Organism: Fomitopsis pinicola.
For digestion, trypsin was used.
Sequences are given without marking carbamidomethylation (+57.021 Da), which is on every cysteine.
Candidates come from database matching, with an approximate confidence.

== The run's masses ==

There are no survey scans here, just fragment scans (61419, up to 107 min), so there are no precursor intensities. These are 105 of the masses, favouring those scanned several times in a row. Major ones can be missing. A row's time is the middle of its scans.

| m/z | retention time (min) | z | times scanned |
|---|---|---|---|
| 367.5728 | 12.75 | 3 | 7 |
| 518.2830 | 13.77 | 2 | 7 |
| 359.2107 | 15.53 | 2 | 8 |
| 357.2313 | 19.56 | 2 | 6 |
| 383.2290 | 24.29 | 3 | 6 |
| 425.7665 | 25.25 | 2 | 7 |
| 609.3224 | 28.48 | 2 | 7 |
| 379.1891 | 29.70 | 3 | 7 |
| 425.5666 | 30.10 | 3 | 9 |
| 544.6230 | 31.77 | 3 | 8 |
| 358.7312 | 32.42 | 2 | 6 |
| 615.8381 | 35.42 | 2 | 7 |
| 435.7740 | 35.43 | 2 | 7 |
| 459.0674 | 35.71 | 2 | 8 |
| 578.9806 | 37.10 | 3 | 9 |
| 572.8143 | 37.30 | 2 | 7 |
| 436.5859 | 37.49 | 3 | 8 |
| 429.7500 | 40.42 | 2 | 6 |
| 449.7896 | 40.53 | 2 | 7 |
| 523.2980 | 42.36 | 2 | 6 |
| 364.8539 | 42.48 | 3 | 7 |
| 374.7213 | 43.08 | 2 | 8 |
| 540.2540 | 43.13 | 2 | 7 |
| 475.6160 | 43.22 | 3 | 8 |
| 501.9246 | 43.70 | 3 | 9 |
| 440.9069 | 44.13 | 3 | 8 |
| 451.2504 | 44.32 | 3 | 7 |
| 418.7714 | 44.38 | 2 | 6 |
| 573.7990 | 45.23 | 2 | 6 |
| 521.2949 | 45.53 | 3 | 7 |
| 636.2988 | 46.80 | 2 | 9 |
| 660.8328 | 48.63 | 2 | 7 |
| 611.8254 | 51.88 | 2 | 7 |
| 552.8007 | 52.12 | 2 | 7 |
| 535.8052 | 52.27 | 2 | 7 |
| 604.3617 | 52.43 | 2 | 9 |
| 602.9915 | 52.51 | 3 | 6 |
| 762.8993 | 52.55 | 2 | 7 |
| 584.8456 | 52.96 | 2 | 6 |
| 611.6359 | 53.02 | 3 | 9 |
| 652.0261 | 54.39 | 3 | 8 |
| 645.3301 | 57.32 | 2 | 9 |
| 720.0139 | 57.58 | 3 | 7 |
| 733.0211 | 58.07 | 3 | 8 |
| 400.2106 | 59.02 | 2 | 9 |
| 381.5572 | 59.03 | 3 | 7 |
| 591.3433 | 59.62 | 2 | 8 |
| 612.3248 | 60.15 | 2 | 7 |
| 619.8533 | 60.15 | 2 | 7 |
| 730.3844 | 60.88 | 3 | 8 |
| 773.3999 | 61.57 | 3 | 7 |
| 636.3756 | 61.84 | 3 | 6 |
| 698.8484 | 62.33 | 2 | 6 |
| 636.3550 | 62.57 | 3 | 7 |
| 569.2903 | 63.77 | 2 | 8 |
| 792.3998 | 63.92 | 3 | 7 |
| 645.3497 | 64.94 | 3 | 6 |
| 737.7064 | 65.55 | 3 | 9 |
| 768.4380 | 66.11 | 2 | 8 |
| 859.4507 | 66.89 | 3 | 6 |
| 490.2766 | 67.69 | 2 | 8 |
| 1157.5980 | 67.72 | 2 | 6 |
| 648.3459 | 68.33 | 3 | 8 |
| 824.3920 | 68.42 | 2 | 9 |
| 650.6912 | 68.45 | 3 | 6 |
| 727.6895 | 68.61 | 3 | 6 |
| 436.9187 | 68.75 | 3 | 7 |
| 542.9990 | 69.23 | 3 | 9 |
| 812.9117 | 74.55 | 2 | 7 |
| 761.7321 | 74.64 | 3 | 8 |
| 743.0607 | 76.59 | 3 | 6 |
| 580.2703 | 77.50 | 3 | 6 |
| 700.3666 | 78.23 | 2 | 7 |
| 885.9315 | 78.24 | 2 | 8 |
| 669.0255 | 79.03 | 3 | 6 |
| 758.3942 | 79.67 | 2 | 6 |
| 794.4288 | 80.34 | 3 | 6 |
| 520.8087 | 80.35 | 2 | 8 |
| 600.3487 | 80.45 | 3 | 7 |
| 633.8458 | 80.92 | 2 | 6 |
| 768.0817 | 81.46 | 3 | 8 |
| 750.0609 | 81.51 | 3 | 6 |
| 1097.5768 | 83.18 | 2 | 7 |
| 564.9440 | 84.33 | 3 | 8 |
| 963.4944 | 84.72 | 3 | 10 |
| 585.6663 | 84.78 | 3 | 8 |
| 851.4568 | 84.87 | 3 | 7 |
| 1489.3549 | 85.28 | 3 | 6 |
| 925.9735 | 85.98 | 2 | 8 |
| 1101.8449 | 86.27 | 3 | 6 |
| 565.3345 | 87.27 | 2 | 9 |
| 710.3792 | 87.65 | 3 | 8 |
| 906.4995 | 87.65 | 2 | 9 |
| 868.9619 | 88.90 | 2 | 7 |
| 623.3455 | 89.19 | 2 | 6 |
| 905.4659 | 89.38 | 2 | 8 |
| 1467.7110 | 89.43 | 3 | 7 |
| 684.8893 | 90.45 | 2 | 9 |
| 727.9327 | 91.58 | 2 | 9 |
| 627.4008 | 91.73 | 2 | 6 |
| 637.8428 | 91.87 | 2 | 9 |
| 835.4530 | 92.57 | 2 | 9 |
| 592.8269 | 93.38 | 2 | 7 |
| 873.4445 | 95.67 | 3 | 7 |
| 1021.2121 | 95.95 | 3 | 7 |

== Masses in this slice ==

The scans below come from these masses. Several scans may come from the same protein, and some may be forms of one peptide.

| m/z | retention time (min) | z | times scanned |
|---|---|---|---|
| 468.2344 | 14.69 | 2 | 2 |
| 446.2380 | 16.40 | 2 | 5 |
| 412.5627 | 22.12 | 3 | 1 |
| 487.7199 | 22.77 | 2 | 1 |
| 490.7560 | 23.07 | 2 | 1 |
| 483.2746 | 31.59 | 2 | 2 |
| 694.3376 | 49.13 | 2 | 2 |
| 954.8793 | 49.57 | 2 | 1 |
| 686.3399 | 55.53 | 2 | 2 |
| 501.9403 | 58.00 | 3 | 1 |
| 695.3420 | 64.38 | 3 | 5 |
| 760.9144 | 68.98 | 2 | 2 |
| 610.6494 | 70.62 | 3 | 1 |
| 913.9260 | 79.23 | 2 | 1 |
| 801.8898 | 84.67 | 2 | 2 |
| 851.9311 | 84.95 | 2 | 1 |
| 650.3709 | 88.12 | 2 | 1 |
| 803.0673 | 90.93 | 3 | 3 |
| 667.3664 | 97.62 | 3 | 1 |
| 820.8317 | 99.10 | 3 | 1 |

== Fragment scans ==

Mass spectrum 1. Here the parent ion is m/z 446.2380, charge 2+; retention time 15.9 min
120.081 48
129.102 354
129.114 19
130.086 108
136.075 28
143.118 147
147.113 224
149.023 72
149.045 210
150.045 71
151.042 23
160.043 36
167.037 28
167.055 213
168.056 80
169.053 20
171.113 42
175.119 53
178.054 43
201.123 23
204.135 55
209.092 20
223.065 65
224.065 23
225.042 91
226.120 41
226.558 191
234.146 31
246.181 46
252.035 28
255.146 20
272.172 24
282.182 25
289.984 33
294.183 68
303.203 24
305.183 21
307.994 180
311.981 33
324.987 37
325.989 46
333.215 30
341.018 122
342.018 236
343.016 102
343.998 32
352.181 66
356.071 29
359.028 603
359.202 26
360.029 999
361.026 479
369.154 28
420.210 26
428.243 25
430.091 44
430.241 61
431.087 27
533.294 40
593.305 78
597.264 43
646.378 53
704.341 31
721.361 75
Leading candidate: AVQYASPR (probable, 90%)
From: Enoyl reductase (ER) domain-containing protein (FOMPIDRAFT_1025056, S8DXU9, Fomitopsis schrenkii)
Peak annotations: 129.11 = immonium R, 136.08 = immonium Y, 143.12 = a2, 171.11 = b2, 175.12 = y1, 255.15 = y2-NH3, 272.17 = y2, 352.18 = y6-H2O++, 359.20 = y3, 430.24 = y4, 593.31 = y5, 704.34 = y6-NH3, 721.36 = y6
Probably mixed in: DKLLDASK (2+), giving 147.11 = y1, 234.15 = y2, 305.18 = y3, 420.21 = y4, 533.29 = y5, 646.38 = y6

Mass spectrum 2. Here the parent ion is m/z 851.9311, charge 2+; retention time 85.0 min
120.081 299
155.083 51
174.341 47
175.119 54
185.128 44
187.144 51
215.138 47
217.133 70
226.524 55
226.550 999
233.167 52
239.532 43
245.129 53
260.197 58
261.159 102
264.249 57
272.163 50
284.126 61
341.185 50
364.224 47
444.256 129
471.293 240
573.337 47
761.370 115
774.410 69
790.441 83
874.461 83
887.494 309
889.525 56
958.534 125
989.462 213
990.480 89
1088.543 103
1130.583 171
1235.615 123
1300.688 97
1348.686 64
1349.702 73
Leading candidate: ALGPEFVDITWNAGGR (probable, 90%)
From: MTHFR SAM-binding regulatory domain-containing protein (FOMPIDRAFT_1023440, S8E8Z4, Fomitopsis schrenkii)
Peak annotations: 120.08 = immonium F, 175.12 = y1, 185.13 = b2, 284.13 = GPE internal, 761.37 = y7, 874.46 = y8, 989.46 = y9, 1088.54 = y10, 1235.62 = y11
Probably mixed in: FLAAGIGDALATNLEAR (2+), giving 261.16 = b2, 573.34 = b6, 774.41 = y7, 887.49 = y8, 958.53 = y9, 1130.58 = y11, 1300.69 = y13

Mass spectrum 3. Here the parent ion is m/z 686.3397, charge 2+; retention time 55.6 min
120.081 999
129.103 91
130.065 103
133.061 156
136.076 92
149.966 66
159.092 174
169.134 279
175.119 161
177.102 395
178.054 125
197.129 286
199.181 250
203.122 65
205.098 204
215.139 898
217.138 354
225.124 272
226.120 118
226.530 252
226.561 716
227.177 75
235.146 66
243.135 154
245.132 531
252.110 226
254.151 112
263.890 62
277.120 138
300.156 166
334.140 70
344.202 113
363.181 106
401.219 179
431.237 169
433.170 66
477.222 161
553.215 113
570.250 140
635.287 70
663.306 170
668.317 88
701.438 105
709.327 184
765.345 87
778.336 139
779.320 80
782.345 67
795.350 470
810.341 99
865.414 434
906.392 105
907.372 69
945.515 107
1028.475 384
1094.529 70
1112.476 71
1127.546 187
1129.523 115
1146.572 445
Leading candidate: LMVYGVYDNAAR (secure, 99%)
From: Enoyl reductase (ER) domain-containing protein (FOMPIDRAFT_1025056, S8DXU9, Fomitopsis schrenkii)
Peak annotations: 136.08 = immonium Y, 175.12 = y1, 217.14 = a2, 245.13 = b2, 344.20 = b3, 431.24 = y4, 709.33 = y6, 865.41 = y8, 1028.48 = y9, 1127.55 = y10

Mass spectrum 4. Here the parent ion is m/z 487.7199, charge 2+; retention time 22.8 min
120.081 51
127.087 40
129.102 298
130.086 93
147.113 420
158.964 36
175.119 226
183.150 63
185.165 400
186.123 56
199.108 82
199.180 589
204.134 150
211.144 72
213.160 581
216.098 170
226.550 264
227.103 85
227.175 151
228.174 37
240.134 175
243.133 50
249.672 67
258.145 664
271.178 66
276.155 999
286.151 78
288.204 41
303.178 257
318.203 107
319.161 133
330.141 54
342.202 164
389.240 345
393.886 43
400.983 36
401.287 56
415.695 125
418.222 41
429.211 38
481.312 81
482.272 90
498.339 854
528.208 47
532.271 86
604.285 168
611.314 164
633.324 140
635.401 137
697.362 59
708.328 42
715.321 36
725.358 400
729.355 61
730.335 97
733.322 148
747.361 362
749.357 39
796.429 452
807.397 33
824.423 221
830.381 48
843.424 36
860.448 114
Leading candidate: SGPEWDQR (probable, 90%)
From: Homoserine acetyltransferase (DAEQUDRAFT_685613, A0A165SW12, Daedalea quercina)
Peak annotations: 175.12 = y1, 286.15 = y2-NH3, 303.18 = y2, 415.70 = y6++, 604.29 = y4, 715.32 = y5-H2O, 733.32 = y5, 830.38 = y6
Probably mixed in: REPVENVHPIIR (3+), giving 288.20 = y2, 401.29 = y3, 482.27 = b4, 498.34 = y4, 611.31 = b5, 635.40 = y5, 725.36 = b6, 824.42 = b7

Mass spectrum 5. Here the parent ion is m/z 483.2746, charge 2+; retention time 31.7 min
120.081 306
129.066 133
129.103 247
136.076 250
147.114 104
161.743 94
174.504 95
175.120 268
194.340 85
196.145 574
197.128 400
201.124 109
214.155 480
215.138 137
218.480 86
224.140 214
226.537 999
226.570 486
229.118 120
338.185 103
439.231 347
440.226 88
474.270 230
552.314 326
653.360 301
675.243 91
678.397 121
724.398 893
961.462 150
Leading candidate: QIATITYR (secure, 99%)
From: Homoserine acetyltransferase (DAEQUDRAFT_685613, A0A165SW12, Daedalea quercina)
Peak annotations: 136.08 = immonium Y, 175.12 = y1, 197.13 = TI-H2O internal, 214.16 = a2, 215.14 = TI internal, 224.14 = b2-H2O, 338.19 = y2, 439.23 = y3, 474.27 = parent-H2O++, 552.31 = y4, 653.36 = y5, 724.40 = y6

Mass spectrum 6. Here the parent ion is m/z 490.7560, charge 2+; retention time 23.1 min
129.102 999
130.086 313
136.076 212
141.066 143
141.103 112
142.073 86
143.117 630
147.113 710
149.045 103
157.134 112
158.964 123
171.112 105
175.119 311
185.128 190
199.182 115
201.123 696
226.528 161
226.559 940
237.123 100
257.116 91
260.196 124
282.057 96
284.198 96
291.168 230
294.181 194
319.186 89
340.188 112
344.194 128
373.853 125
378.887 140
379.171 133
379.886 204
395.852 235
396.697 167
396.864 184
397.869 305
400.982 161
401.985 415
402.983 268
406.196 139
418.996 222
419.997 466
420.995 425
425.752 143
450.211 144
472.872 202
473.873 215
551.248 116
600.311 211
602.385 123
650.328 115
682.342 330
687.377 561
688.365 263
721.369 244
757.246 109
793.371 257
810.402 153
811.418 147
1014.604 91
Leading candidate: AVQYLDSGK (favoured, 80%)
From: Enoyl reductase (ER) domain-containing protein (FOMPIDRAFT_1025056, S8DXU9, Fomitopsis schrenkii), if the peptide is right
Peak annotations: 129.10 = y1-H2O, 130.09 = y1-NH3, 136.08 = immonium Y, 143.12 = a2, 147.11 = y1, 171.11 = b2, 291.17 = y3, 396.70 = y7-H2O++, 406.20 = y4, 682.34 = y6, 793.37 = y7-NH3, 810.40 = y7

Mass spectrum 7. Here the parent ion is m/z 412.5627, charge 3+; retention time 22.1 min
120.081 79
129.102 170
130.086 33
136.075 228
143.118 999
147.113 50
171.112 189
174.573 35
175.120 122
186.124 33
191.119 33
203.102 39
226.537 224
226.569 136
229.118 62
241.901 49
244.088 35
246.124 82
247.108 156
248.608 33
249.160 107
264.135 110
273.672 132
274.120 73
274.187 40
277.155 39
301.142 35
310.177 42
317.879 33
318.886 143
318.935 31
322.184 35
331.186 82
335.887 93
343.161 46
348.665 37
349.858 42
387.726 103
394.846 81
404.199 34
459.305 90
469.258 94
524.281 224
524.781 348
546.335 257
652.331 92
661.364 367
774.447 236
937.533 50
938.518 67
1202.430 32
Leading candidate: AVQYLDSGKVR (secure, 99%)
From: Enoyl reductase (ER) domain-containing protein (FOMPIDRAFT_1025056, S8DXU9, Fomitopsis schrenkii)
Peak annotations: 136.08 = immonium Y, 143.12 = a2, 171.11 = b2, 175.12 = y1, 186.12 = GK internal, 229.12 = LD internal, 249.16 = YL-CO internal, 273.67 = y5++, 274.19 = y2, 277.16 = YL internal, 322.18 = y6-H2O++, 331.19 = y6++, 387.73 = y7++, 459.31 = y4, 469.26 = y8++, 524.28 = y9-H2O++, 524.78 = y9-NH3++, 546.34 = y5, 661.36 = y6, 774.45 = y7

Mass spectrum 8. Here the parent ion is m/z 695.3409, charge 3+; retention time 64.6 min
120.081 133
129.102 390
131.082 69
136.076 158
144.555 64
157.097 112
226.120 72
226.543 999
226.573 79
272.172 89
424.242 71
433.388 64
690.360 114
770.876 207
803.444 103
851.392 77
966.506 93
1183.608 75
Leading candidate: GVSATQPGGFSEYITFSAHK (probable, 90%)
From: Enoyl reductase (ER) domain-containing protein (FOMPIDRAFT_1025056, S8DXU9, Fomitopsis schrenkii)
Peak annotations: 120.08 = immonium F, 129.10 = a2, 136.08 = immonium Y, 157.10 = b2, 226.12 = b3-H2O, 690.36 = y6, 770.88 = y14++, 803.44 = y7, 966.51 = y8

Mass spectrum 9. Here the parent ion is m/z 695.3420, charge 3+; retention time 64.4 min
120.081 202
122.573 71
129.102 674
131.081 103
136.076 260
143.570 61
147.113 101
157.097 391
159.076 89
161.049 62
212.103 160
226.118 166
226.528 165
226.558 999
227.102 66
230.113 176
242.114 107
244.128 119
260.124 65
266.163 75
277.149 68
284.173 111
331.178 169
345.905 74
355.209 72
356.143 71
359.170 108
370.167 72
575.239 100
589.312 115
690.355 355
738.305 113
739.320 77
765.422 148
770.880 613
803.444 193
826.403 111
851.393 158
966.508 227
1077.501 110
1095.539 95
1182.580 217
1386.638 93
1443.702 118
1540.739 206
The same precursor as scan 8 and at about the same time. Recurring here: scan 8's b2, y6, y7, y8 and y14++.
Leading candidate: GVSATQPGGFSEYITFSAHK (secure, 99%)
From: Enoyl reductase (ER) domain-containing protein (FOMPIDRAFT_1025056, S8DXU9, Fomitopsis schrenkii)
Peak annotations: 120.08 = immonium F, 129.10 = a2, 131.08 = SA-CO internal, 136.08 = immonium Y, 147.11 = y1, 157.10 = b2, 159.08 = SA internal, 212.10 = PGG internal, 226.12 = b3-H2O, 230.11 = TQ internal, 242.11 = SAT-H2O internal, 244.13 = b3, 260.12 = SAT internal, 266.16 = y2-H2O, 284.17 = y2, 355.21 = y3, 359.17 = PGGF internal, 589.31 = y5, 690.36 = y6, 770.88 = y14++, 803.44 = y7, 826.40 = y15-NH3++, 966.51 = y8, 1095.54 = y9, 1182.58 = y10, 1443.70 = y13, 1540.74 = y14

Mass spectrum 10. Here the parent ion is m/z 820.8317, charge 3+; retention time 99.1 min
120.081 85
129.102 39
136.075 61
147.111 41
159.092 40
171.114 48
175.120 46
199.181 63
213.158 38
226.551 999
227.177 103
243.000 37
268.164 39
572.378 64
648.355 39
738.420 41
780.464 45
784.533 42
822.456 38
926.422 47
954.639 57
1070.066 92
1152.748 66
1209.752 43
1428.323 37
Leading candidate: LGTAVGIDALVIGAGPTGLVLAQLLK (probable, 90%)
From: Enoyl reductase (ER) domain-containing protein (FOMPIDRAFT_1025056, S8DXU9, Fomitopsis schrenkii)
Peak annotations: 129.10 = y1-H2O, 147.11 = y1, 171.11 = b2, 572.38 = y5, 784.53 = y7, 954.64 = y9, 1152.75 = y11, 1209.75 = y12

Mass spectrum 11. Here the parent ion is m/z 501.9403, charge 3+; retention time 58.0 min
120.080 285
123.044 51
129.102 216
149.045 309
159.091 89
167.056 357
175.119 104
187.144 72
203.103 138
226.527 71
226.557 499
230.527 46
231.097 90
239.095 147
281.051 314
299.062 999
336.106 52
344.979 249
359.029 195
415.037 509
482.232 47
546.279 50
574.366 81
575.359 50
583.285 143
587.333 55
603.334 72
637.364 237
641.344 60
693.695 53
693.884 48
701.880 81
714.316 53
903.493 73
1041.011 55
Leading candidate: TETIRPIFWANR (probable, 90%)
From: MTHFR SAM-binding regulatory domain-containing protein (FOMPIDRAFT_1023440, S8E8Z4, Fomitopsis schrenkii)
Peak annotations: 120.08 = immonium F, 159.09 = immonium W, 175.12 = y1, 203.10 = a2, 231.10 = b2, 546.28 = y4, 637.36 = y10++, 701.88 = y11++, 903.49 = y7

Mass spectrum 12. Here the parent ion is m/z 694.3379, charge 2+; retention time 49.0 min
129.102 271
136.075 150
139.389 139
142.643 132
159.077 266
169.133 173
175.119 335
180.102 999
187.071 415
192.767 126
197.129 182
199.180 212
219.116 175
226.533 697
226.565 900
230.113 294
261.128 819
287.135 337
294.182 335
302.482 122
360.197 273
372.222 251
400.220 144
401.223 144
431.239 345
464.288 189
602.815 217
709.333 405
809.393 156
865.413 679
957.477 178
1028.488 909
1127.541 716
Compared with scan 3, the neutral mass is about 16.00 Da heavier. The peaks in common include scan 3's y1, y4, y6, y8, y9 and y10. Shifted by that mass: scan 3's b2 to 261.13, b3 to 360.20.
Leading candidate: LM(ox)VYGVYDNAAR (secure, 99%)
From: Enoyl reductase (ER) domain-containing protein (FOMPIDRAFT_1025056, S8DXU9, Fomitopsis schrenkii)
Peak annotations: 136.08 = immonium Y, 175.12 = y1, 197.13 = b2-CH4SO, 261.13 = b2, 360.20 = b3, 431.24 = y4, 709.33 = y6, 865.41 = y8, 1028.49 = y9, 1127.54 = y10

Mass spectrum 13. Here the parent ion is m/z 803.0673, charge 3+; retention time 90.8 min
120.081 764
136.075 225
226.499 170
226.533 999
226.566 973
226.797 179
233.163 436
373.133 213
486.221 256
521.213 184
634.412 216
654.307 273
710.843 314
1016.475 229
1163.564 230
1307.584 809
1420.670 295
Leading candidate: IFQDEIQIIGSFAQTHCFPR (uncertain, 60%)
From: Enoyl reductase (ER) domain-containing protein (FOMPIDRAFT_1025056, S8DXU9, Fomitopsis schrenkii), if the peptide is right
Peak annotations: 120.08 = immonium F, 233.16 = a2, 373.13 = QDE internal, 486.22 = QDEI internal, 654.31 = y11++, 710.84 = y12++, 1016.48 = y8, 1163.56 = y9, 1307.58 = y11, 1420.67 = y12

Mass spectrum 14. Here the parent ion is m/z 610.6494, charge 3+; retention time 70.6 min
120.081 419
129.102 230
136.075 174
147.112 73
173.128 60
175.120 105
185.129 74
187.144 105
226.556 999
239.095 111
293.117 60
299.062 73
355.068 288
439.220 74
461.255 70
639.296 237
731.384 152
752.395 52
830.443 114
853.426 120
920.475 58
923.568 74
Leading candidate: VKGMVTDVFTIAEYEK (probable, 90%)
From: Enoyl reductase (ER) domain-containing protein (FOMPIDRAFT_1025056, S8DXU9, Fomitopsis schrenkii)
Peak annotations: 120.08 = immonium F, 129.10 = y1-H2O, 136.08 = immonium Y, 147.11 = y1, 439.22 = y3, 639.30 = y5, 731.38 = b7, 752.40 = y6, 830.44 = b8, 853.43 = y7

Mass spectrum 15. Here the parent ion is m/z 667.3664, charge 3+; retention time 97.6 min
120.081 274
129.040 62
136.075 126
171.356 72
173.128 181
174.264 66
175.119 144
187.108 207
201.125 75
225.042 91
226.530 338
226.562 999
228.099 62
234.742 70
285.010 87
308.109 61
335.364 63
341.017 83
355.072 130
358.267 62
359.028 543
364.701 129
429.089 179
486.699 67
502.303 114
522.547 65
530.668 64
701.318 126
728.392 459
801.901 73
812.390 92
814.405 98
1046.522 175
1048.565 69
Leading candidate: SLEVYHFLGLLPEVVER (probable, 90%)
From: FAD-binding domain-containing protein (FOMPIDRAFT_1146544, S8FQ21, Fomitopsis schrenkii)
Peak annotations: 120.08 = immonium F, 136.08 = immonium Y, 173.13 = a2, 175.12 = y1, 201.13 = b2, 364.70 = y6++, 502.30 = y4, 728.39 = y6, 1046.52 = b9

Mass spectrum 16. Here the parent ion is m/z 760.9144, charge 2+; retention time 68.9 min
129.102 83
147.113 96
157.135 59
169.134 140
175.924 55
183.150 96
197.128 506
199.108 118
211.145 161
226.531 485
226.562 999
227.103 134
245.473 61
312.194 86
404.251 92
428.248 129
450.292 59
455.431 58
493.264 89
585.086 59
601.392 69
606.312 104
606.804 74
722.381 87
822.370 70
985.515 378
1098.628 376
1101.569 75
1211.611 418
Leading candidate: VPIPEPGDDEVLLK (probable, 90%)
From: Enoyl reductase (ER) domain-containing protein (FOMPIDRAFT_1025056, S8DXU9, Fomitopsis schrenkii)
Peak annotations: 129.10 = y1-H2O, 147.11 = y1, 169.13 = a2, 197.13 = b2, 493.26 = y9++, 601.39 = y5, 606.31 = y11++, 985.52 = y9, 1211.61 = y11

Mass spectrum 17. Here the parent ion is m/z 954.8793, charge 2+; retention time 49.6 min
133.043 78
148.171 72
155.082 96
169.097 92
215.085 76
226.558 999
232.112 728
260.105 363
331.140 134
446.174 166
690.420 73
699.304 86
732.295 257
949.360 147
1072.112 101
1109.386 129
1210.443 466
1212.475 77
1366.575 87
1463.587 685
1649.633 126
Leading candidate: CVADPGVTCGSCFYCR (probable, 90%)
From: Enoyl reductase (ER) domain-containing protein (FOMPIDRAFT_1025056, S8DXU9, Fomitopsis schrenkii)
Peak annotations: 133.04 = a1, 155.08 = PG internal, 232.11 = a2, 260.11 = b2, 331.14 = b3, 446.17 = b4, 699.30 = b7, 732.30 = y12++, 949.36 = y7, 1109.39 = y8, 1210.44 = y9, 1463.59 = y12, 1649.63 = y14

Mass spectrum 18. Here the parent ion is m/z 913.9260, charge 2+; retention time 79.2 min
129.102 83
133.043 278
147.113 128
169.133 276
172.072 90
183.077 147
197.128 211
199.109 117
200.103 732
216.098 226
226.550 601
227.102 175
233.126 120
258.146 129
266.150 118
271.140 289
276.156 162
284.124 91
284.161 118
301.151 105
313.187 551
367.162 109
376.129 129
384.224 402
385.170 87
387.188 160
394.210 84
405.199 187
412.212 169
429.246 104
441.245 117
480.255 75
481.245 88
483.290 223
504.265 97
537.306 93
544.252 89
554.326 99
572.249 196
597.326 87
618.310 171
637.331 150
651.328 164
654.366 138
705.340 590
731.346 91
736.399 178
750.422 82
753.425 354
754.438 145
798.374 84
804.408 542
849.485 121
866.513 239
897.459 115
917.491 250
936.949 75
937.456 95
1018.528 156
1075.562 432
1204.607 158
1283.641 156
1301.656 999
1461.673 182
Leading candidate: DNPYGFDVVVEATGSEK (uncertain, 60%)
From: Enoyl reductase (ER) domain-containing protein (FOMPIDRAFT_1025056, S8DXU9, Fomitopsis schrenkii), if the peptide is right
Peak annotations: 129.10 = y1-H2O, 147.11 = y1, 258.15 = y2-H2O, 276.16 = y2, 1018.53 = y10
Probably mixed in: AQLAVGNVLPVSQCPEGTIVSNVEEK (3+), giving 200.10 = b2, 313.19 = b3, 384.22 = b4, 405.20 = y3, 483.29 = b5, 504.27 = y4, 618.31 = y5, 705.34 = y6, 753.43 = b8, 804.41 = y7, 866.51 = b9, 917.49 = y8, 1075.56 = y10, 1204.61 = y11, 1301.66 = y12

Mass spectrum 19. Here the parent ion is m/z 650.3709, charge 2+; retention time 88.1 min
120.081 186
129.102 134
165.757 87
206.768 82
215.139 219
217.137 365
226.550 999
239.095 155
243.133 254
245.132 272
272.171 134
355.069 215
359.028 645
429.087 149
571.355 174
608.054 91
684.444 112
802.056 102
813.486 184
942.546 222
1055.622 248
Leading candidate: MLLEELSLVPR (secure, 99%)
From: MTHFR SAM-binding regulatory domain-containing protein (FOMPIDRAFT_1023440, S8E8Z4, Fomitopsis schrenkii)
Peak annotations: 217.14 = a2, 245.13 = b2, 272.17 = y2, 571.36 = y5, 684.44 = y6, 813.49 = y7, 1055.62 = y9

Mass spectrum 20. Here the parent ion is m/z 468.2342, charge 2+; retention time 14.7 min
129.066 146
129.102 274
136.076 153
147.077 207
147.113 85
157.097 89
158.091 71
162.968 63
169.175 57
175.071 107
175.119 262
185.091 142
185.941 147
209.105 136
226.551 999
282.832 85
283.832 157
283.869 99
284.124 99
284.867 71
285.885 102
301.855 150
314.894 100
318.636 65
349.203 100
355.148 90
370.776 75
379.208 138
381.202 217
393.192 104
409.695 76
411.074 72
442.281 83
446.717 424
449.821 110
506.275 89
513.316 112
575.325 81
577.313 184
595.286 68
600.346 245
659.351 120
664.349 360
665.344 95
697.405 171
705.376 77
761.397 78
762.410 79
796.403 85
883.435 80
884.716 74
Leading candidate: SSPSAIAM(ox)R (secure, 99%)
From: Homoserine acetyltransferase (DAEQUDRAFT_685613, A0A165SW12, Daedalea quercina)
Peak annotations: 147.08 = a2, 158.09 = y1-NH3, 175.07 = b2, 175.12 = y1, 349.20 = y7-CH4SO++, 381.20 = y7++, 393.19 = y3, 442.28 = y4-CH4SO, 506.28 = y4, 513.32 = y5-CH4SO, 577.31 = y5, 600.35 = y6-CH4SO, 664.35 = y6, 761.40 = y7

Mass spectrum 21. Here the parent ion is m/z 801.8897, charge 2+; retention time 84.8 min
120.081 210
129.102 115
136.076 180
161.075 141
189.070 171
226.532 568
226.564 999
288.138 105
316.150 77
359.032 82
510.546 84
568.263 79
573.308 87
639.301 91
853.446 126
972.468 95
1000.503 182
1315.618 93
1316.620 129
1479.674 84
Leading candidate: GMVTDVFTIAEYEK (probable, 90%)
From: Enoyl reductase (ER) domain-containing protein (FOMPIDRAFT_1025056, S8DXU9, Fomitopsis schrenkii)
Peak annotations: 120.08 = immonium F, 129.10 = y1-H2O, 136.08 = immonium Y, 161.08 = a2, 189.07 = b2, 288.14 = b3, 316.15 = VTD internal, 568.26 = y4, 639.30 = y5, 1000.50 = y8

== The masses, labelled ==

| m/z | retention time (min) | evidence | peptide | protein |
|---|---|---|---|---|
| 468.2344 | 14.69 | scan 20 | SSPSAIAM(ox)R | Homoserine acetyltransferase (A0A165SW12) |
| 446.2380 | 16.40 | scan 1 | AVQYASPR | Enoyl reductase (ER) domain-containing protein (S8DXU9) |
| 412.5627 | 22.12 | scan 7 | AVQYLDSGKVR | Enoyl reductase (ER) domain-containing protein (S8DXU9) |
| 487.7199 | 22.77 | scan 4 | SGPEWDQR | Homoserine acetyltransferase (A0A165SW12) |
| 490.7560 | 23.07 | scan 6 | AVQYLDSGK (uncertain) | Enoyl reductase (ER) domain-containing protein (S8DXU9), if the peptide is right |
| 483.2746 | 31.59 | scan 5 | QIATITYR | Homoserine acetyltransferase (A0A165SW12) |
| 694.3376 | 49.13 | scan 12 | LM(ox)VYGVYDNAAR | Enoyl reductase (ER) domain-containing protein (S8DXU9) |
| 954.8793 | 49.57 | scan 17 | CVADPGVTCGSCFYCR | Enoyl reductase (ER) domain-containing protein (S8DXU9) |
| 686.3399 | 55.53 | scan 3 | LMVYGVYDNAAR | Enoyl reductase (ER) domain-containing protein (S8DXU9) |
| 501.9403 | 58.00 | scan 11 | TETIRPIFWANR | MTHFR SAM-binding regulatory domain-containing protein (S8E8Z4) |
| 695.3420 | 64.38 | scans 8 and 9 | GVSATQPGGFSEYITFSAHK | Enoyl reductase (ER) domain-containing protein (S8DXU9) |
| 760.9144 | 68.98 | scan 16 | VPIPEPGDDEVLLK | Enoyl reductase (ER) domain-containing protein (S8DXU9) |
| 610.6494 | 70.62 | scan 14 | VKGMVTDVFTIAEYEK | Enoyl reductase (ER) domain-containing protein (S8DXU9) |
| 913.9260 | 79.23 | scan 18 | DNPYGFDVVVEATGSEK (uncertain) | Enoyl reductase (ER) domain-containing protein (S8DXU9), if the peptide is right |
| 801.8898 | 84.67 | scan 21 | GMVTDVFTIAEYEK | Enoyl reductase (ER) domain-containing protein (S8DXU9) |
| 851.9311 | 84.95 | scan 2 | ALGPEFVDITWNAGGR | MTHFR SAM-binding regulatory domain-containing protein (S8E8Z4) |
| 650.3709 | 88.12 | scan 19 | MLLEELSLVPR | MTHFR SAM-binding regulatory domain-containing protein (S8E8Z4) |
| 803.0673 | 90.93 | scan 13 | IFQDEIQIIGSFAQTHCFPR (uncertain) | Enoyl reductase (ER) domain-containing protein (S8DXU9), if the peptide is right |
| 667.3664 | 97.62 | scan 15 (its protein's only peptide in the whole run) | SLEVYHFLGLLPEVVER | FAD-binding domain-containing protein (S8FQ21) (rests on one peptide) |
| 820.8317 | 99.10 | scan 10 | LGTAVGIDALVIGAGPTGLVLAQLLK | Enoyl reductase (ER) domain-containing protein (S8DXU9) |

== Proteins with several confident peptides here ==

- Scans 1, 3, 7, 8, 9, 10, 12, 14, 16, 17 and 21: 9 peptides of Enoyl reductase (ER) domain-containing protein (FOMPIDRAFT_1025056, S8DXU9, Fomitopsis schrenkii). These scans cover residues 7-14, 21-34, 84-99, 113-132, 160-185, 263-274 and 302-328 of its 346 residues. Scans 6, 13 and 18 may belong here too.
- Scans 2, 11 and 19: 3 peptides of MTHFR SAM-binding regulatory domain-containing protein (FOMPIDRAFT_1023440, S8E8Z4, Fomitopsis schrenkii). These scans cover residues 43-58, 289-299 and 318-329 of its 603 residues.
- Scans 4, 5 and 20: 3 peptides of Homoserine acetyltransferase (DAEQUDRAFT_685613, A0A165SW12, Daedalea quercina). These scans cover residues 268-276 and 309-324 of its 526 residues.